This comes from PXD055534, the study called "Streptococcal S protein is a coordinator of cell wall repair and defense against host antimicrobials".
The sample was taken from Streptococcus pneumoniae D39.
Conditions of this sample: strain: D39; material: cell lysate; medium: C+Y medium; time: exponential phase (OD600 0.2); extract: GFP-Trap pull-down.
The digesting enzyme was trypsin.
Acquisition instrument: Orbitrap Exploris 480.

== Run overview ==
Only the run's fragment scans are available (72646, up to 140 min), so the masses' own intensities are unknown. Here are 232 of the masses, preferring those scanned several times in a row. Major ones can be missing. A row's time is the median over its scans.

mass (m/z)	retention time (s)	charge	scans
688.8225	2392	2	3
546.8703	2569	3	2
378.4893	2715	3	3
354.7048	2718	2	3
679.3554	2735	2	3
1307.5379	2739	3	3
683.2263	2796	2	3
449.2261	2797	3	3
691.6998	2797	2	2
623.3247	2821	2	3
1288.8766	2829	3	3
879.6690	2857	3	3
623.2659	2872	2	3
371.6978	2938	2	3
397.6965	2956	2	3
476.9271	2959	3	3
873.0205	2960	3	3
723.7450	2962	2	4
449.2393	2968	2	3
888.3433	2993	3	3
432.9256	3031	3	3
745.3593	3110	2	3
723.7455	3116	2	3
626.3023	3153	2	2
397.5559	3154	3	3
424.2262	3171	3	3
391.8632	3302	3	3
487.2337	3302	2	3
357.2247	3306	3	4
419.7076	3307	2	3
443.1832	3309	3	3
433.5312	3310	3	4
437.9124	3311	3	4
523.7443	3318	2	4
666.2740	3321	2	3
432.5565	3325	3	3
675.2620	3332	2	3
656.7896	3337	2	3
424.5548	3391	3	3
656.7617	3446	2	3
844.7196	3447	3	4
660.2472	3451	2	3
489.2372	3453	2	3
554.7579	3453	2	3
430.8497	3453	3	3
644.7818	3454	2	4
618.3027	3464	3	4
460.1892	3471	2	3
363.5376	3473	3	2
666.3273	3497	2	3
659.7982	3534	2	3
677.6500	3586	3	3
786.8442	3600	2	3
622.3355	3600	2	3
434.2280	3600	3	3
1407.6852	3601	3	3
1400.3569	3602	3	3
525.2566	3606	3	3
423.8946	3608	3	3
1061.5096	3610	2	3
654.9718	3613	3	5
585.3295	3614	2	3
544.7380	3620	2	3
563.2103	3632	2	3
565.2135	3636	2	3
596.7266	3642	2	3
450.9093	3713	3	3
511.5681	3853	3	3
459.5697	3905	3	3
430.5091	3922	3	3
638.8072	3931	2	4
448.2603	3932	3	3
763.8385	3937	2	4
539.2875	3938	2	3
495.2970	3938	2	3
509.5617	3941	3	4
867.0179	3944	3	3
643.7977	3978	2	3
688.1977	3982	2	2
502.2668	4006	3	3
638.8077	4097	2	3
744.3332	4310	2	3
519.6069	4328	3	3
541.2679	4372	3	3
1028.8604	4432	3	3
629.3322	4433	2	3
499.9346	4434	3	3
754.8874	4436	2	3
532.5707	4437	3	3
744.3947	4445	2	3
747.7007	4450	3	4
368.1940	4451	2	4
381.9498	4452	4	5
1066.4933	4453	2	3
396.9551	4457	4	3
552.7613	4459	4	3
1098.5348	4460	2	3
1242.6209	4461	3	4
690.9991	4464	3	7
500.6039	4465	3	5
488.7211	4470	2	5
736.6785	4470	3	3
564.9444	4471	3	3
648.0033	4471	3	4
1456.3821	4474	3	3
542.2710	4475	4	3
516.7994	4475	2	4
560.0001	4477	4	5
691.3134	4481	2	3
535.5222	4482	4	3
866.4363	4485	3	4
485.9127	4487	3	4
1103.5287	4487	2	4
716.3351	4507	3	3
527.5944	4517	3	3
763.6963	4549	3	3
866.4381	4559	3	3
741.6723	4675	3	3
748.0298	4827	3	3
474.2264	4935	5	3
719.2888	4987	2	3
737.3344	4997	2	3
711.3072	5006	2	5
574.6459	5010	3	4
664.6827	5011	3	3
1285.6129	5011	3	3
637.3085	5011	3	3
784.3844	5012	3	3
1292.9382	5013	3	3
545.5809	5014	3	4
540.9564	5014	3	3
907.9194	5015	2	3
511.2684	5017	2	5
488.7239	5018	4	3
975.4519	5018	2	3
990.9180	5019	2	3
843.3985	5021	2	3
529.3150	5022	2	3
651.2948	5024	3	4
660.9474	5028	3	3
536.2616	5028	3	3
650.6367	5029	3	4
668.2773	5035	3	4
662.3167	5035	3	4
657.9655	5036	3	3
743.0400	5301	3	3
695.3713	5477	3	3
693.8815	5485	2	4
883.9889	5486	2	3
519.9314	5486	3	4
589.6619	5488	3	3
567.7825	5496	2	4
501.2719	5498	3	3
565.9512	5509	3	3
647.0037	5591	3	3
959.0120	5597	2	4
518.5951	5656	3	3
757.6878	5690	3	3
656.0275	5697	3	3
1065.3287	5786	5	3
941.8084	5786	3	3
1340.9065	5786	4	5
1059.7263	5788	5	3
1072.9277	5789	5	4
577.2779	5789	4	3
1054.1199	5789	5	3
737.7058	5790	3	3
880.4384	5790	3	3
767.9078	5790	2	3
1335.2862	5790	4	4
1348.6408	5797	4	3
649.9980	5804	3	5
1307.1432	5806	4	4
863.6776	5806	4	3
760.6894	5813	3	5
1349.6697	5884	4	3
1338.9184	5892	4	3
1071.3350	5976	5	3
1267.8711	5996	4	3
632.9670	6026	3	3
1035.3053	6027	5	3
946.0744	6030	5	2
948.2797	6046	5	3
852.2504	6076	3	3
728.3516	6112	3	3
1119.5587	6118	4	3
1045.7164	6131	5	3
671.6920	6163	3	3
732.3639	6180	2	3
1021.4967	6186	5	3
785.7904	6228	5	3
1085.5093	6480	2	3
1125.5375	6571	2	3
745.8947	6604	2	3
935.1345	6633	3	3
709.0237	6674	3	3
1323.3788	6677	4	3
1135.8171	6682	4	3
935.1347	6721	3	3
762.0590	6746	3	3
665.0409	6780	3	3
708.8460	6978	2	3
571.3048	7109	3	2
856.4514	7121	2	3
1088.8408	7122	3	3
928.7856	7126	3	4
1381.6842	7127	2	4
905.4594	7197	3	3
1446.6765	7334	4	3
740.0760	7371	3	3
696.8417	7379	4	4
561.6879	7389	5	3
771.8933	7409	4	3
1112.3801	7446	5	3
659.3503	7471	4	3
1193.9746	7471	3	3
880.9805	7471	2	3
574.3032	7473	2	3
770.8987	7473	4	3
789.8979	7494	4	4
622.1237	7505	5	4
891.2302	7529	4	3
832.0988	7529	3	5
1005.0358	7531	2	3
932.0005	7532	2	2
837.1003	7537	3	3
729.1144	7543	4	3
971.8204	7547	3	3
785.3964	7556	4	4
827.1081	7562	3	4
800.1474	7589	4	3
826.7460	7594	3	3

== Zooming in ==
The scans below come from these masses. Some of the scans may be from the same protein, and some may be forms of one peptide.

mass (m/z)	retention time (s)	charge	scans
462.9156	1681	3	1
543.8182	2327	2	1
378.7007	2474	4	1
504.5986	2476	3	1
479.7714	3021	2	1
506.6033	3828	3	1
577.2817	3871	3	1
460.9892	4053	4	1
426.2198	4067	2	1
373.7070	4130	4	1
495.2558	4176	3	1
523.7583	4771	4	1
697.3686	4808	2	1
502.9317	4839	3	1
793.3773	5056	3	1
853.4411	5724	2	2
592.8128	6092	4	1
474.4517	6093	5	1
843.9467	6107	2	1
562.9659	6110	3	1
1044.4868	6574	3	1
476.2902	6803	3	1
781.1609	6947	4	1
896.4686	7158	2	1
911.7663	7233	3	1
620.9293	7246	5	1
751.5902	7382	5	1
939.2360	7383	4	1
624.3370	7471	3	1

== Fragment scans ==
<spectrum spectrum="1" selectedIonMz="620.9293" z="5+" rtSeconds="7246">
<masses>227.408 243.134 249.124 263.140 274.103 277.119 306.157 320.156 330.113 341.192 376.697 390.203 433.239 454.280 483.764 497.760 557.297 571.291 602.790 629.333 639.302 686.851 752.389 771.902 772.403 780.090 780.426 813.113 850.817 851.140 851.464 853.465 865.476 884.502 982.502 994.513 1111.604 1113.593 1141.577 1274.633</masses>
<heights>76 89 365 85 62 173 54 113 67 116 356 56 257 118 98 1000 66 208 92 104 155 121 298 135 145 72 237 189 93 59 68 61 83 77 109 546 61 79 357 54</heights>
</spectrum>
Explained peaks: no ion series assigned
Likeliest peptide: unidentified

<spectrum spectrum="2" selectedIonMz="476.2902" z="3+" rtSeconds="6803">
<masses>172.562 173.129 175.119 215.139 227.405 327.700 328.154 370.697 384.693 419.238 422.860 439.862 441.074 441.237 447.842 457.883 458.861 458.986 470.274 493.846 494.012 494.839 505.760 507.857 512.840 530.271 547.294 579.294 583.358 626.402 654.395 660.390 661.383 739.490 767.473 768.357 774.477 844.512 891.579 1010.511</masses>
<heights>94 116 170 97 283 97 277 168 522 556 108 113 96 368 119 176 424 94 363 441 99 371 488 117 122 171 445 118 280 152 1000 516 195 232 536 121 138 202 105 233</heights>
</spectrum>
Explained peaks: 175.119 y1 +R; 419.238 y3 +PF; 547.294 y4 +Q; 660.390 y5 +I; 844.512 y7 +AI; 470.274 b4; 583.358 b5 +L; 654.395 b6 +A; 327.700 b6 2+; 767.473 b7 +I; 530.271 y4-NH3; 626.402 a6
Likeliest peptide: RAEILAIIQPFR
Certainty: almost certain
Next best: -
Source protein: Acetolactate synthase small subunit (ilvN, A0A0H2ZMX9)

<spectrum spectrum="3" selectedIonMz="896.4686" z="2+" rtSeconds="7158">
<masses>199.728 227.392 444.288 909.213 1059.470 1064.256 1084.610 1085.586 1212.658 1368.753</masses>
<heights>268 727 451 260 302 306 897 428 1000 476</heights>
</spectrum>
Explained peaks: 444.288 y4; 1084.610 y10; 1212.658 y12 +GA; 1368.753 y14 +GV
Likeliest peptide: YLM[Oxidation]GVGAPDSLIDGVIR
Certainty: highly likely
Next best: -
Source protein: Queuine tRNA-ribosyltransferase (tgt, Q04IB3)

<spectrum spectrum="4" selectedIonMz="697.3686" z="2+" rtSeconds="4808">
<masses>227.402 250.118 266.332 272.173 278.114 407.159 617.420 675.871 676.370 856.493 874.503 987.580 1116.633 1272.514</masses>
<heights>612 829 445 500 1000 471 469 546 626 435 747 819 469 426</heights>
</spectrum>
Explained peaks: 676.370 y7; 874.503 y9 +VV; 987.580 y10 +I; 1116.633 y11 +E; 278.114 b2 +NY; 407.159 b3 +E; 856.493 y9-H2O; 250.118 a2
Likeliest peptide: NYEIVVVTGTNGK
Certainty: highly likely
Next best: -
Source protein: Lipid II isoglutaminyl synthase (glutamine-hydrolyzing) subunit MurT (murT, Q8DNZ9)

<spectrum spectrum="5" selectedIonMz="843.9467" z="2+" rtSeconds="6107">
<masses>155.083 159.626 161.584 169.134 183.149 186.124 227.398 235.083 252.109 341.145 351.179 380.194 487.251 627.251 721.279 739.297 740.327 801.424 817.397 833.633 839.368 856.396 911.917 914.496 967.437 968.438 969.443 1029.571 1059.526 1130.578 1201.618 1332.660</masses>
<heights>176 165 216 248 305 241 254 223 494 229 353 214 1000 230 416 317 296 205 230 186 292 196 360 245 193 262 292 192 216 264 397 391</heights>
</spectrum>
Explained peaks: 801.424 y8; 914.496 y9 +L; 1130.578 y11 +SE; 1201.618 y12 +A; 1332.660 y13 +M
Likeliest peptide: LAGIMASELGENAALAR
Certainty: highly likely
Next best: -
Source protein: Ribonuclease Y (rny, Q04J36)

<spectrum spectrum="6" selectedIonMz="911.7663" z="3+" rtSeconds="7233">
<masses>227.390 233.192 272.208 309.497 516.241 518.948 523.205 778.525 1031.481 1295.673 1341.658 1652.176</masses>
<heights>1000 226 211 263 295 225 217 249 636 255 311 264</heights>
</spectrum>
Explained peaks: 516.241 y4; 1031.481 y9; 1341.658 y12 +PNV
Likeliest peptide: AGAEAANYPFATIDPNVGMVEVPDER
Certainty: about even
Next best: -
Source protein: Ribosome-binding ATPase YchF (ychF, A0A0H2ZP25), if the peptide is right

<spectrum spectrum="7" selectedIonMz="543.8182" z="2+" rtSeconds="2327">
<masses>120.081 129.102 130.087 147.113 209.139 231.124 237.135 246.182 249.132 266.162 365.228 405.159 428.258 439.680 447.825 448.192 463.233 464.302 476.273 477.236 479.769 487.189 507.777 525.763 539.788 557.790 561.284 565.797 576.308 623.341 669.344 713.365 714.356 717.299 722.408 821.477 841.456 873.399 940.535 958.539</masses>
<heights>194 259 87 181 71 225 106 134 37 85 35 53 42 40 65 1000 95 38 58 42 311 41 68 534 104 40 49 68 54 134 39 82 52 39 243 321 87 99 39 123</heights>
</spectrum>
Explained peaks: 147.113 y1 +K; 246.182 y2 +V; 476.273 y4 +TE; 623.341 y5 +F; 722.408 y6 +V; 821.477 y7 +V; 958.539 y8 +H; 479.769 y8 2+; 266.162 b2 +KH; 365.228 b3 +V; 464.302 b4 +V; 841.456 b7 +FTE; 940.535 b8 +V; 129.102 y1-H2O; 130.087 y1-NH3; 249.132 b2-NH3; 477.236 internal VFTE; 120.081 Imm-F
Likeliest peptide: KHVVFTEVK
Certainty: almost certain
Next best: -
Source protein: Large ribosomal subunit protein bL33 (rpmG, Q04I36)

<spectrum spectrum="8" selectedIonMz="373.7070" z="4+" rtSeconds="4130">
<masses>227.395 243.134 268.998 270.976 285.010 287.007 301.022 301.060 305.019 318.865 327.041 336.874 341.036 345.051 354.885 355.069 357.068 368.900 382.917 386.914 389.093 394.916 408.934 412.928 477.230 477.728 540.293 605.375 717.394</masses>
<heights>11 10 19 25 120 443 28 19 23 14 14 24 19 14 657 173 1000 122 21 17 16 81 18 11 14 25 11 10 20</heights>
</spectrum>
Explained peaks: 717.394 y5; 540.293 y8 2+ +PHQ
Likeliest peptide: LIGEPHQWDKLR
Certainty: about even
Next best: -
Source protein: Zinc metalloprotease ZmpB (zmpB, Q8DQN5), if the peptide is right

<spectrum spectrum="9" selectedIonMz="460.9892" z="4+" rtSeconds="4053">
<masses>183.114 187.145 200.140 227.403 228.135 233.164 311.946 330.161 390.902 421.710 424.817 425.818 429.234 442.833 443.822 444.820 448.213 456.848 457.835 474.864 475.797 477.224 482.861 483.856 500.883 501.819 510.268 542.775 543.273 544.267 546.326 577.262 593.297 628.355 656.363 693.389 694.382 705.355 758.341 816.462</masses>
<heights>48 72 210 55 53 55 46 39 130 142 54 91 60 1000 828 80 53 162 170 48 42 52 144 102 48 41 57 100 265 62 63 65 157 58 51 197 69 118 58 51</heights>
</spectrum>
Explained peaks: 448.213 y4; 577.262 y5 +E; 705.355 y6 +K; 421.710 y7 2+ +H; 542.775 y9 2+ +LE; 593.297 y10 2+ +T; 330.161 b2 +[Acetyl]-MR; 429.234 b3 +V; 543.273 b4 +N; 656.363 b5 +I; 477.224 y8-H2O 2+
Likeliest peptide: [Acetyl]-MRVNITLEHKESGER
Certainty: almost certain
Next best: -
Source protein: Large ribosomal subunit protein bL33 (rpmG, Q04I36)

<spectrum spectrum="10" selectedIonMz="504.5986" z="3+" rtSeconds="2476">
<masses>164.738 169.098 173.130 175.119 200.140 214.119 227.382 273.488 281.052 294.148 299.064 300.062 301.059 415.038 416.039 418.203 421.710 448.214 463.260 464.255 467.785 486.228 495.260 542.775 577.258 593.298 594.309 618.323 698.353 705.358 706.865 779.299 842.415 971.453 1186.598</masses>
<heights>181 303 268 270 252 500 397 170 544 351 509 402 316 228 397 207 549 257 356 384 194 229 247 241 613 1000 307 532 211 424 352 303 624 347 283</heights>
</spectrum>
Against scan 9, the neutral mass is about 329.15 Da lighter. Recurring here: that scan's y4, y5, y6, y7 2+, y9 2+ and y10 2+. Shifted by that mass: scan 9's b4 to 214.119 (b2 here).
Explained peaks: 175.119 y1 +R; 448.214 y4 +SGE; 577.258 y5 +E; 705.358 y6 +K; 842.415 y7 +H; 421.710 y7 2+; 971.453 y8 +E; 486.228 y8 2+; 542.775 y9 2+ +L; 593.298 y10 2+ +T; 706.865 y12 2+ +NI; 214.119 b2 +VN; 698.353 y12-NH3 2+
Likeliest peptide: VNITLEHKESGER
Certainty: almost certain
Next best: -
Source protein: Large ribosomal subunit protein bL33 (rpmG, Q04I36)

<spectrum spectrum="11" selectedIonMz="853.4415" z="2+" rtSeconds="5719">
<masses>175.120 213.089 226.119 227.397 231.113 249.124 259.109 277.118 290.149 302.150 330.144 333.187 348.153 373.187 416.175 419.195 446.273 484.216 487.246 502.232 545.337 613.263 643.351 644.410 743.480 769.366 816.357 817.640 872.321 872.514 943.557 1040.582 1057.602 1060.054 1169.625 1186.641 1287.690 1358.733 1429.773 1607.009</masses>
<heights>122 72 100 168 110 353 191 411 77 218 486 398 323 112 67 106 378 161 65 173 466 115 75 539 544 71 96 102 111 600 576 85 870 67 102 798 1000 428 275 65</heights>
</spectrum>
Explained peaks: 175.120 y1 +R; 333.187 y3 +SA; 446.273 y4 +I; 545.337 y5 +V; 644.410 y6 +V; 743.480 y7 +V; 872.514 y8 +E; 943.557 y9 +A; 1057.602 y10 +N; 1186.641 y11 +E; 1287.690 y12 +T; 1358.733 y13 +A; 1429.773 y14 +A; 277.118 b2 +EF; 348.153 b3 +A; 419.195 b4 +A; 1040.582 y10-NH3; 1169.625 y11-NH3; 259.109 b2-H2O; 330.144 b3-H2O; 502.232 b5-H2O; 816.357 b8-H2O; 249.124 a2; 290.149 internal FAA; 416.175 internal ATEN
Likeliest peptide: EFAATENAEVVVISAR
Certainty: almost certain
Next best: -
Source protein: Ribosome-binding ATPase YchF (ychF, A0A0H2ZP25)

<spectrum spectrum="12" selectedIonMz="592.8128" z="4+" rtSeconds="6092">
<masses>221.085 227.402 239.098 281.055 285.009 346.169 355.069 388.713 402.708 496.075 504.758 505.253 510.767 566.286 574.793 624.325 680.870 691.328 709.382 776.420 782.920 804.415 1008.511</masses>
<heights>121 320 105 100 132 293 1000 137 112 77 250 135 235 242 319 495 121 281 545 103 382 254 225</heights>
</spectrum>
Explained peaks: 510.767 y9 2+; 574.793 y10 2+ +Q; 624.325 y11 2+ +V; 680.870 y12 2+ +I; 709.382 y13 2+ +G; 782.920 y14 2+ +F; 691.328 b6; 346.169 b6 2+; 804.415 b7 +L; 402.708 b7 2+; 1008.511 b9 +FG; 504.758 b9 2+; 566.286 y10-NH3 2+; 776.420 a7
Likeliest peptide: RPHDQGLFGIVQGAGFEDLRR
Certainty: highly likely
Next best: -
Source protein: Queuine tRNA-ribosyltransferase (tgt, Q04IB3)

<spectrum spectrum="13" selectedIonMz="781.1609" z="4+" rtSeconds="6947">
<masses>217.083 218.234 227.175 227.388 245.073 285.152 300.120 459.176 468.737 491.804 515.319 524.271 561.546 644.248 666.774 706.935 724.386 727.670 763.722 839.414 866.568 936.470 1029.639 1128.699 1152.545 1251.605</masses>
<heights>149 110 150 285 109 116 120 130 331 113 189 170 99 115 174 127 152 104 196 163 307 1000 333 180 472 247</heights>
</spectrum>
Explained peaks: 524.271 y4; 724.386 y6 +SI; 839.414 y7 +D; 936.470 y8 +P; 468.737 y8 2+; 1152.545 y10 +SE; 1251.605 y11 +V; 227.175 b2 +LL; 866.568 b8; 1029.639 b9 +Y; 515.319 b9 2+; 1128.699 b10 +V; 706.935 b13 2+ +ANV; 217.083 internal SE; 300.120 internal PDS
Likeliest peptide: LLTTKPVLYVANVDEDVVSEPDSIDYVK
Certainty: highly likely
Next best: -
Source protein: Ribosome-binding ATPase YchF (ychF, A0A0H2ZP25)

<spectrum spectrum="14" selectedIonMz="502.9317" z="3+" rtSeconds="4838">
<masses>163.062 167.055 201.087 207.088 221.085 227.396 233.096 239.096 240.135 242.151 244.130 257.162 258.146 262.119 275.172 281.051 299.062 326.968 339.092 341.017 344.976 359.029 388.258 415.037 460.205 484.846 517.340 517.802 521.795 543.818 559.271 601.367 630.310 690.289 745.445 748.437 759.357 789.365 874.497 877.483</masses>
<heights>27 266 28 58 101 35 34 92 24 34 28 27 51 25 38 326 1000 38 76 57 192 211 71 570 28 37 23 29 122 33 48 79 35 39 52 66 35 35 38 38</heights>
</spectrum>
Explained peaks: 275.172 y2 +QK; 388.258 y3 +L; 601.367 y5 +NV; 748.437 y6 +F; 877.483 y7 +E; 244.130 b2 +DK; 460.205 b4 +ES; 559.271 b5 +V; 630.310 b6 +A; 759.357 b7 +E; 257.162 y2-H2O; 258.146 y2-NH3
Likeliest peptide: DKESVAEFNVLQK
Certainty: highly likely
Next best: -
Source protein: Ribosome-binding ATPase YchF (ychF, A0A0H2ZP25)

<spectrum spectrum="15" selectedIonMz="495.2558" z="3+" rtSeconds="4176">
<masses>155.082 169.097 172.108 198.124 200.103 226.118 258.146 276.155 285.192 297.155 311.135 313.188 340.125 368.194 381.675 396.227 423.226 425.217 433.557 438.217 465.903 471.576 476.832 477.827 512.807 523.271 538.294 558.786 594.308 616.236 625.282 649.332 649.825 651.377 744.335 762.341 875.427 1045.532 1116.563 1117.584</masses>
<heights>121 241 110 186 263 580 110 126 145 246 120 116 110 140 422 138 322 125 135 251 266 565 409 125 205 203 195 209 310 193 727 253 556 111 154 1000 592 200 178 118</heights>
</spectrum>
Explained peaks: 276.155 y2 +EK; 423.226 y3 +F; 625.282 y5 +SD; 762.341 y6 +H; 381.675 y6 2+; 875.427 y7 +I; 438.217 y7 2+; 1045.532 y9 +GI; 523.271 y9 2+; 1116.563 y10 +A; 558.786 y10 2+; 594.308 y11 2+ +A; 471.576 y13 3+ +PQ; 169.097 b2 +AP; 297.155 b3 +Q; 368.194 b4 +A; 258.146 y2-H2O; 744.335 y6-H2O; 649.332 y12-H2O 2+; 649.825 y12-NH3 2+; 172.108 internal QA-CO; 198.124 internal PQ-CO; 200.103 internal QA; 226.118 internal PQ; 313.188 internal AAGI; 340.125 internal HSD; 425.217 internal PQAAG
Likeliest peptide: APQAAGIIHSDFEK
Certainty: almost certain
Next best: -
Source protein: Ribosome-binding ATPase YchF (ychF, A0A0H2ZP25)

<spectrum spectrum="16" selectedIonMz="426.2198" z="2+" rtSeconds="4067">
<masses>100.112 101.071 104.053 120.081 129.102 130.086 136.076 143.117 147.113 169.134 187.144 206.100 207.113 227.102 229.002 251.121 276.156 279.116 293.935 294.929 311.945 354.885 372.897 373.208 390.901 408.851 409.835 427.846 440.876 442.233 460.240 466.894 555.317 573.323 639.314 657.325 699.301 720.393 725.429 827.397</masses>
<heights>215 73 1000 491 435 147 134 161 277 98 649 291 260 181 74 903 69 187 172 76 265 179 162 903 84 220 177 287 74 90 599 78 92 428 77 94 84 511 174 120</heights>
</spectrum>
Explained peaks: 147.113 y1 +K; 276.156 y2 +E; 373.208 y3 +P; 460.240 y4 +S; 573.323 y5 +L; 720.393 y6 +F; 279.116 b2 +MF; 129.102 y1-H2O; 130.086 y1-NH3; 442.233 y4-H2O; 555.317 y5-H2O; 251.121 a2; 227.102 internal PE; 104.053 Imm-M; 120.081 Imm-F
Likeliest peptide: MFLSPEK
Certainty: almost certain
Next best: -
Source protein: Queuine tRNA-ribosyltransferase (tgt, Q04IB3)

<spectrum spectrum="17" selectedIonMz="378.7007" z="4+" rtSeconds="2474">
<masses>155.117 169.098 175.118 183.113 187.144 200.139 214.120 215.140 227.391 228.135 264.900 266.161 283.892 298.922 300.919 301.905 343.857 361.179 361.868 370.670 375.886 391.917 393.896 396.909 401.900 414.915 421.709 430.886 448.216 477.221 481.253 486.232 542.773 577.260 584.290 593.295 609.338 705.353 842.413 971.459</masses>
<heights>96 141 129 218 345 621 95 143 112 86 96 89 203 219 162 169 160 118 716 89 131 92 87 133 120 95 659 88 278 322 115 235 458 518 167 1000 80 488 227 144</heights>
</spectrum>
The same neutral mass as scan 10, at another charge and at about the same time. Shared peaks include that scan's y5, y6, y7, y7 2+, y8, y8 2+, y9 2+ and y10 2+.
Explained peaks: 175.118 y1 +R; 361.179 y3 +GE; 448.216 y4 +S; 577.260 y5 +E; 705.353 y6 +K; 842.413 y7 +H; 421.709 y7 2+; 971.459 y8 +E; 486.232 y8 2+; 542.773 y9 2+ +L; 593.295 y10 2+ +T; 214.120 b2 +VN; 477.221 y8-H2O 2+; 584.290 y10-H2O 2+; 187.144 internal IT-CO; 200.139 internal NI-CO; 215.140 internal IT; 228.135 internal NI; 266.161 internal HK
Likeliest peptide: VNITLEHKESGER
Certainty: almost certain
Next best: -
Source protein: Large ribosomal subunit protein bL33 (rpmG, Q04I36)

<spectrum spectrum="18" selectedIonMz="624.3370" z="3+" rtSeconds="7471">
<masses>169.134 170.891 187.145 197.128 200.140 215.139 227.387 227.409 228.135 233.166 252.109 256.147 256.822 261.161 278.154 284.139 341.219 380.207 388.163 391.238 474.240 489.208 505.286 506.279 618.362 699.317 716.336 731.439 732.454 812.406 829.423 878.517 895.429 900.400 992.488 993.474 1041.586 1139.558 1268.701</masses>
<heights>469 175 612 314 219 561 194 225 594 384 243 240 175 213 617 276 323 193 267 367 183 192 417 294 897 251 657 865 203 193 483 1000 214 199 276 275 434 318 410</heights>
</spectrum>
Explained peaks: 278.154 y2 +MK; 391.238 y3 +L; 505.286 y4 +N; 618.362 y5 +L; 731.439 y6 +L; 878.517 y7 +F; 1041.586 y8 +Y; 1268.701 y10 +NL; 215.139 b2 +LT; 716.336 b6; 829.423 b7 +L; 992.488 b8 +Y; 1139.558 b9 +F; 197.128 b2-H2O; 699.317 b6-NH3; 812.406 b7-NH3; 187.145 a2; 200.140 internal NL-CO; 228.135 internal NL; 233.166 internal FL-CO; 252.109 internal HN; 261.161 internal FL; 341.219 internal LLN; 388.163 internal SYH; 489.208 internal TSYH
Likeliest peptide: LTSYHNLYFLLNLMK isolated at M+1
Certainty: almost certain
Next best: -
Source protein: Queuine tRNA-ribosyltransferase (tgt, Q04IB3)

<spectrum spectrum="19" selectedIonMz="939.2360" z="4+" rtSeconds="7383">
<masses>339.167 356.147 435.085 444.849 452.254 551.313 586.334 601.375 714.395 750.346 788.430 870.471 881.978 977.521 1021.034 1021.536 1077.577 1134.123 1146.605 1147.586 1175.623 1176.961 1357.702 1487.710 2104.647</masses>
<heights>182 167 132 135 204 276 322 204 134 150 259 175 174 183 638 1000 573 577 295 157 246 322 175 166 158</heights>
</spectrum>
Explained peaks: 601.375 y5; 870.471 y8 +PGD; 977.521 y16 2+; 1021.034 y17 2+ +S; 1077.577 y18 2+ +L; 1134.123 y19 2+ +I; 1146.605 y30 3+; 1175.623 y31 3+ +S; 1487.710 b14; 356.147 internal PEE; 1021.536 y17 2+ isotope
Likeliest peptide: TQSPEELKEMGSGIILSNTYHLWLRPGDELIAR
Certainty: highly likely
Next best: -
Source protein: Queuine tRNA-ribosyltransferase (tgt, Q04IB3)

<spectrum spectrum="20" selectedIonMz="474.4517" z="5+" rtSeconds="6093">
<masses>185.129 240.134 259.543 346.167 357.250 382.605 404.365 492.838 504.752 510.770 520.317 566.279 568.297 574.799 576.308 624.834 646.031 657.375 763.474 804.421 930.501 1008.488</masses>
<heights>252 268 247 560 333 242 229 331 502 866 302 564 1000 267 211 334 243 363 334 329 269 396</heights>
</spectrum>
Same neutral mass as scan 12, at another charge and at about the same time. The peaks in common include that scan's b6 2+, b7, b9, b9 2+, y9 2+ and y10 2+.
Explained peaks: 510.770 y9 2+; 574.799 y10 2+ +Q; 346.167 b6 2+; 804.421 b7 +L; 1008.488 b9 +FG; 504.752 b9 2+; 566.279 y10-NH3 2+
Likeliest peptide: RPHDQGLFGIVQGAGFEDLRR
Certainty: highly likely
Next best: -
Source protein: Queuine tRNA-ribosyltransferase (tgt, Q04IB3)

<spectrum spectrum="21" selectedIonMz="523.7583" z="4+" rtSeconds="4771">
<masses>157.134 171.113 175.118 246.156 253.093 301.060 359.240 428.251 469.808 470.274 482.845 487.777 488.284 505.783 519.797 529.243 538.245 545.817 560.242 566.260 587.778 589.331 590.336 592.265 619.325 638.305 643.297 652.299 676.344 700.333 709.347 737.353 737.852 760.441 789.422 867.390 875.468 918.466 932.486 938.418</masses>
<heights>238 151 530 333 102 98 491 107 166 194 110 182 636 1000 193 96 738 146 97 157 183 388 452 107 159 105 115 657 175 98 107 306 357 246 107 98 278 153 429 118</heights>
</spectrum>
Explained peaks: 175.118 y1 +R; 246.156 y2 +A; 359.240 y3 +L; 488.284 y4 +E; 619.325 y5 +M; 676.344 y6 +G; 789.422 y7 +I; 918.466 y8 +E; 566.260 b5; 938.418 b9; 538.245 b10 2+ +H; 587.778 b11 2+ +V; 652.299 b12 2+ +E; 737.353 b14 2+ +IG; 867.390 b16 2+ +ME; 470.274 y4-H2O; 529.243 b10-H2O 2+; 643.297 b12-H2O 2+; 157.134 a2; 171.113 internal IG; 253.093 internal DH; 737.852 b14 2+ isotope
Likeliest peptide: AIDHEVEGSHVEIGMELAR
Certainty: almost certain
Next best: -
Source protein: Ribonuclease Y (rny, Q04J36)

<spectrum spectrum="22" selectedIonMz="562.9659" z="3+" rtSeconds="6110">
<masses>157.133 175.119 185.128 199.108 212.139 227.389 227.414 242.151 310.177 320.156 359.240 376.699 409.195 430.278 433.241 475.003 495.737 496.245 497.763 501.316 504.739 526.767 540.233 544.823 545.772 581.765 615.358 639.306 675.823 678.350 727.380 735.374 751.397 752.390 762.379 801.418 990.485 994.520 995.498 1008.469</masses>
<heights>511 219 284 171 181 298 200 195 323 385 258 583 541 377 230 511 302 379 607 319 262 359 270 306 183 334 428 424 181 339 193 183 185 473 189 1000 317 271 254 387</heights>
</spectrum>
Explained peaks: 175.119 y1 +R; 359.240 y3 +LA; 430.278 y4 +A; 501.316 y5 +A; 615.358 y6 +N; 801.418 y8 +GE; 185.128 b2 +LA; 242.151 b3 +G; 727.380 y7-NH3; 157.133 a2
Likeliest peptide: LAGIMASELGENAALAR
Certainty: almost certain
Next best: -
Source protein: Ribonuclease Y (rny, Q04J36)

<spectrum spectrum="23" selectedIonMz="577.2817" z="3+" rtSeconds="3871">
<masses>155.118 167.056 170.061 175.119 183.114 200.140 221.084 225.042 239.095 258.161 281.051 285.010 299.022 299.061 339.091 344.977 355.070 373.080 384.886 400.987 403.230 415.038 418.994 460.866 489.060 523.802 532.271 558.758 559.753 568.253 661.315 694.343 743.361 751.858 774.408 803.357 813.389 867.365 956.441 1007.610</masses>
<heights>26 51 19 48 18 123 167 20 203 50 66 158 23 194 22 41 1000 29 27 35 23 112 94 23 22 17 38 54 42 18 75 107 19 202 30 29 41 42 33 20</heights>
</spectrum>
Explained peaks: 175.119 y1 +R; 403.230 y3 +VE; 532.271 y4 +E; 661.315 y5 +E; 774.408 y6 +L; 694.343 y11 2+; 751.858 y12 2+ +D; 956.441 b8; 200.140 a2
Likeliest peptide: NLDAREEQLEEVER
Certainty: almost certain
Next best: -
Source protein: Ribonuclease Y (rny, Q04J36)

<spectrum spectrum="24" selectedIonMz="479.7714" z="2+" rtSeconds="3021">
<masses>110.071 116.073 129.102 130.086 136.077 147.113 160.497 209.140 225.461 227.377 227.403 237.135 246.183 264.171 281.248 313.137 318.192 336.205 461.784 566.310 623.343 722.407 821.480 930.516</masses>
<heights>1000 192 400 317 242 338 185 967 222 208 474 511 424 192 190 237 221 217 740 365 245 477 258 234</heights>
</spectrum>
Relative to scan 7, the neutral mass is about 128.09 Da lighter. Recurring here: scan 7's y1, y2, y5, y6 and y7. Shifted by that mass: that scan's b3 to 237.135 (b2 here), b4 to 336.205 (b3 here).
Explained peaks: 147.113 y1 +K; 246.183 y2 +V; 623.343 y5 +FTE; 722.407 y6 +V; 821.480 y7 +V; 237.135 b2 +HV; 336.205 b3 +V; 129.102 y1-H2O; 130.086 y1-NH3; 318.192 b3-H2O; 566.310 b5-H2O; 209.140 a2; 110.071 Imm-H
Likeliest peptide: HVVFTEVK
Certainty: almost certain
Next best: -
Source protein: Large ribosomal subunit protein bL33 (rpmG, Q04I36)

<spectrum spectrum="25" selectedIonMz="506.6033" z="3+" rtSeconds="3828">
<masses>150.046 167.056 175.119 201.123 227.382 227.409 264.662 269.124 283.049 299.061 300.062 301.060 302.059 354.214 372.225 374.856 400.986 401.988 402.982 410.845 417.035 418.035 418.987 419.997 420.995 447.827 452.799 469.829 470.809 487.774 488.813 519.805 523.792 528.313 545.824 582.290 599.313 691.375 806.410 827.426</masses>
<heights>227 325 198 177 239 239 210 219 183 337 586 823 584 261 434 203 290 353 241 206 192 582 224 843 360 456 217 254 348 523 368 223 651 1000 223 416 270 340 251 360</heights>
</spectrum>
Explained peaks: 528.313 y5; 264.662 y5 2+; 691.375 y6 +Y; 806.410 y7 +D; 599.313 b5; 827.426 b7 +LD; 582.290 b5-NH3
Likeliest peptide: KIENNLDYPGNIK
Certainty: highly likely
Next best: -
Source protein: Ribonuclease Y (rny, Q04J36)

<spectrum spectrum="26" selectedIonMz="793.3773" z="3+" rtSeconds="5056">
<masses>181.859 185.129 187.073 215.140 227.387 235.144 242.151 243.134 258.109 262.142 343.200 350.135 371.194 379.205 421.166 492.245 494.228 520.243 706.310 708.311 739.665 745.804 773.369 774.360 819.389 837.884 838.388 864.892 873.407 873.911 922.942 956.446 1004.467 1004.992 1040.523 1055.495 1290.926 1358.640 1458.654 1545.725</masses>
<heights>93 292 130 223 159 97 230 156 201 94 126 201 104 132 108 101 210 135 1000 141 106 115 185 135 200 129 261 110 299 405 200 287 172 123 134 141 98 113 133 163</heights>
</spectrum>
Explained peaks: 379.205 y3 +TMK; 494.228 y4 +D; 706.310 y6 +PD; 819.389 y7 +L; 956.446 y8 +H; 1545.725 y14; 773.369 y14 2+; 837.884 y15 2+ +E; 873.407 y16 2+ +A; 922.942 y17 2+ +V; 1004.467 y18 2+ +Y; 185.129 b2 +IA; 242.151 b3 +G; 371.194 b4 +E; 864.892 y16-NH3 2+; 343.200 a4; 187.073 internal GE; 258.109 internal AGE; 350.135 internal GEY; 873.911 y16 2+ isotope
Likeliest peptide: IAGEYVAESTNSTVHLPDDTMK
Certainty: almost certain
Next best: -
Source protein: Ribonuclease Y (rny, Q04J36)

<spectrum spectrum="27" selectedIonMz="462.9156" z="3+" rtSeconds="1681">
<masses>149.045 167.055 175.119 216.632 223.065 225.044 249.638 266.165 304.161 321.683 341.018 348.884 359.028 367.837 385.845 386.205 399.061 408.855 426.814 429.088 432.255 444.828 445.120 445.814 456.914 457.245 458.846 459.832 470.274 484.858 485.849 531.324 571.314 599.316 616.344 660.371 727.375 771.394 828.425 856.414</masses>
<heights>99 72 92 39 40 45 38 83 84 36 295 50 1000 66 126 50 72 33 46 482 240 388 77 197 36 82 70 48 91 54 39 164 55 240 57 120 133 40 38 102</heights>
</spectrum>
Explained peaks: 175.119 y1 +R; 304.161 y2 +E; 432.255 y3 +K; 216.632 y3 2+; 531.324 y4 +V; 266.165 y4 2+; 660.371 y5 +E; 470.274 b4; 599.316 b5 +E; 727.375 b6 +Q; 856.414 b7 +E; 321.683 y5-H2O 2+; 771.394 y6-NH3; 386.205 y6-NH3 2+; 828.425 a7; 456.914 precursor-H2O 3+; 457.245 precursor-NH3 3+
Likeliest peptide: IREAEQEVKER
Certainty: almost certain
Next best: -
Source protein: Ribonuclease Y (rny, Q04J36)

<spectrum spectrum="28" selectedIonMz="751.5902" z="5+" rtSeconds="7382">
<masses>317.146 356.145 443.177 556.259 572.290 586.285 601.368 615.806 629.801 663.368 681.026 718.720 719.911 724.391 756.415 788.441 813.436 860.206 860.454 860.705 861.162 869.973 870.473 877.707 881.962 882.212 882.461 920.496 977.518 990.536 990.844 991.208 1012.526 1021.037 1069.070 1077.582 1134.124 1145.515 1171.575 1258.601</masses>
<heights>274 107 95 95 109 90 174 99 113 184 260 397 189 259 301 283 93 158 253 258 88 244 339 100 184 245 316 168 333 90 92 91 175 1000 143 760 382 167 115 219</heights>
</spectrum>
Same neutral mass as scan 19, at another charge and at about the same time. The peaks in common include that scan's y5, y8, y16 2+, y17 2+, y18 2+ and y19 2+.
Explained peaks: 601.368 y5; 870.473 y8 +PGD; 663.368 y11 2+ +WLR; 719.911 y12 2+ +L; 788.441 y13 2+ +H; 869.973 y14 2+ +Y; 920.496 y15 2+ +T; 977.518 y16 2+ +N; 1021.037 y17 2+ +S; 681.026 y17 3+; 1077.582 y18 2+ +L; 718.720 y18 3+; 1134.124 y19 2+ +I; 756.415 y19 3+; 990.536 y26 3+; 317.146 b3 +TQS; 1012.526 y17-NH3 2+; 1069.070 y18-NH3 2+; 356.145 internal PEE; 443.177 internal SPEE
Likeliest peptide: TQSPEELKEMGSGIILSNTYHLWLRPGDELIAR
Certainty: highly likely
Next best: -
Source protein: Queuine tRNA-ribosyltransferase (tgt, Q04IB3)

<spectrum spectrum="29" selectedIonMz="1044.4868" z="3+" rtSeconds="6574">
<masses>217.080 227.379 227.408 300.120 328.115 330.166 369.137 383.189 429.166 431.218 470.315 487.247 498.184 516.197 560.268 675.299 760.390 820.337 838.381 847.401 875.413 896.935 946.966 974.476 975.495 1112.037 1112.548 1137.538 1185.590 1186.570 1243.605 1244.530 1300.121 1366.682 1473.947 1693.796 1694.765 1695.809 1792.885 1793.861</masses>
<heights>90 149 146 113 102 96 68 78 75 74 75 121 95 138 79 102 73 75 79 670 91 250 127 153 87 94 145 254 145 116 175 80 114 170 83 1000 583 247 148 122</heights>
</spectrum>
Explained peaks: 760.390 y6; 875.413 y7 +D; 974.476 y8 +V; 1137.538 y9 +Y; 1366.682 y11 +TK; 1693.796 y14 +PDD; 847.401 y14 2+; 1792.885 y15 +V; 896.935 y15 2+; 1112.037 y19 2+; 1185.590 y20 2+ +F; 560.268 y9-H2O 2+; 838.381 y14-H2O 2+; 300.120 b3-H2O; 516.197 b5-H2O; 217.080 internal ES; 328.115 internal PDD; 330.166 internal SEL; 431.218 internal TTEV; 1112.548 y19 2+ isotope
Likeliest peptide: STESELDFTTEVVPDDTKYVDEEVVER
Certainty: highly likely
Next best: -
Source protein: Zinc metalloprotease ZmpB (zmpB, Q8DQN5)

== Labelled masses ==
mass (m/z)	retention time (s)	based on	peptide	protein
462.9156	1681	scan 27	IREAEQEVKER	rny
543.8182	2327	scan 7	KHVVFTEVK	rpmG
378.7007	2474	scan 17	VNITLEHKESGER	rpmG
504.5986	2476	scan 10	VNITLEHKESGER	rpmG
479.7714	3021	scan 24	HVVFTEVK	rpmG
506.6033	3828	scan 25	KIENNLDYPGNIK	rny
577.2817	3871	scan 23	NLDAREEQLEEVER	rny
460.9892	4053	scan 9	[Acetyl]-MRVNITLEHKESGER	rpmG
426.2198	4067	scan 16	MFLSPEK	tgt
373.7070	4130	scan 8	LIGEPHQWDKLR (uncertain)	zmpB, if the peptide is right
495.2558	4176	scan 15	APQAAGIIHSDFEK	ychF
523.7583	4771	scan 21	AIDHEVEGSHVEIGMELAR	rny
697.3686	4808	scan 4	NYEIVVVTGTNGK	murT
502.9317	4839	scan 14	DKESVAEFNVLQK	ychF
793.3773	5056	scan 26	IAGEYVAESTNSTVHLPDDTMK	rny
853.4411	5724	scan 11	EFAATENAEVVVISAR	ychF
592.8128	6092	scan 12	RPHDQGLFGIVQGAGFEDLRR	tgt
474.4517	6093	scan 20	RPHDQGLFGIVQGAGFEDLRR	tgt
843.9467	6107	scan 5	LAGIMASELGENAALAR	rny
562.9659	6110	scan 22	LAGIMASELGENAALAR	rny
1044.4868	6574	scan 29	STESELDFTTEVVPDDTKYVDEEVVER	zmpB
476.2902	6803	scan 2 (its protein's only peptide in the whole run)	RAEILAIIQPFR	ilvN (rests on one peptide)
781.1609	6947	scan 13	LLTTKPVLYVANVDEDVVSEPDSIDYVK	ychF
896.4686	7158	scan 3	YLM[Oxidation]GVGAPDSLIDGVIR	tgt
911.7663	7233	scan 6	AGAEAANYPFATIDPNVGMVEVPDER (uncertain)	ychF, if the peptide is right
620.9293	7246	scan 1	unlabelled	-
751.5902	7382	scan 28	TQSPEELKEMGSGIILSNTYHLWLRPGDELIAR	tgt
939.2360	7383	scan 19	TQSPEELKEMGSGIILSNTYHLWLRPGDELIAR	tgt
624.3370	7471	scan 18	LTSYHNLYFLLNLMK isolated at M+1	tgt

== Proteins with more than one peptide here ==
- Scans 3, 12, 16, 18, 19, 20 and 28: 5 peptides of Queuine tRNA-ribosyltransferase (tgt, Q04IB3). These scans cover residues 47-79, 127-133, 182-202, 248-264 and 335-349 of its 380 residues.
- Scans 5, 21, 22, 23, 25, 26 and 27: 6 peptides of Ribonuclease Y (rny, Q04J36). These scans cover residues 142-155, 192-202, 218-239, 363-379, 390-408 and 511-523 of its 537 residues.
- Scans 7, 9, 10, 17 and 24: 4 peptides of Large ribosomal subunit protein bL33 (rpmG, Q04I36). These scans cover residues 1-15 and 41-49 of its 49 residues.
- Scans 11, 13, 14 and 15: 4 peptides of Ribosome-binding ATPase YchF (ychF, A0A0H2ZP25). These scans cover residues 160-172, 201-228, 232-247 and 309-322 of its 371 residues. Scan 6 may belong here too.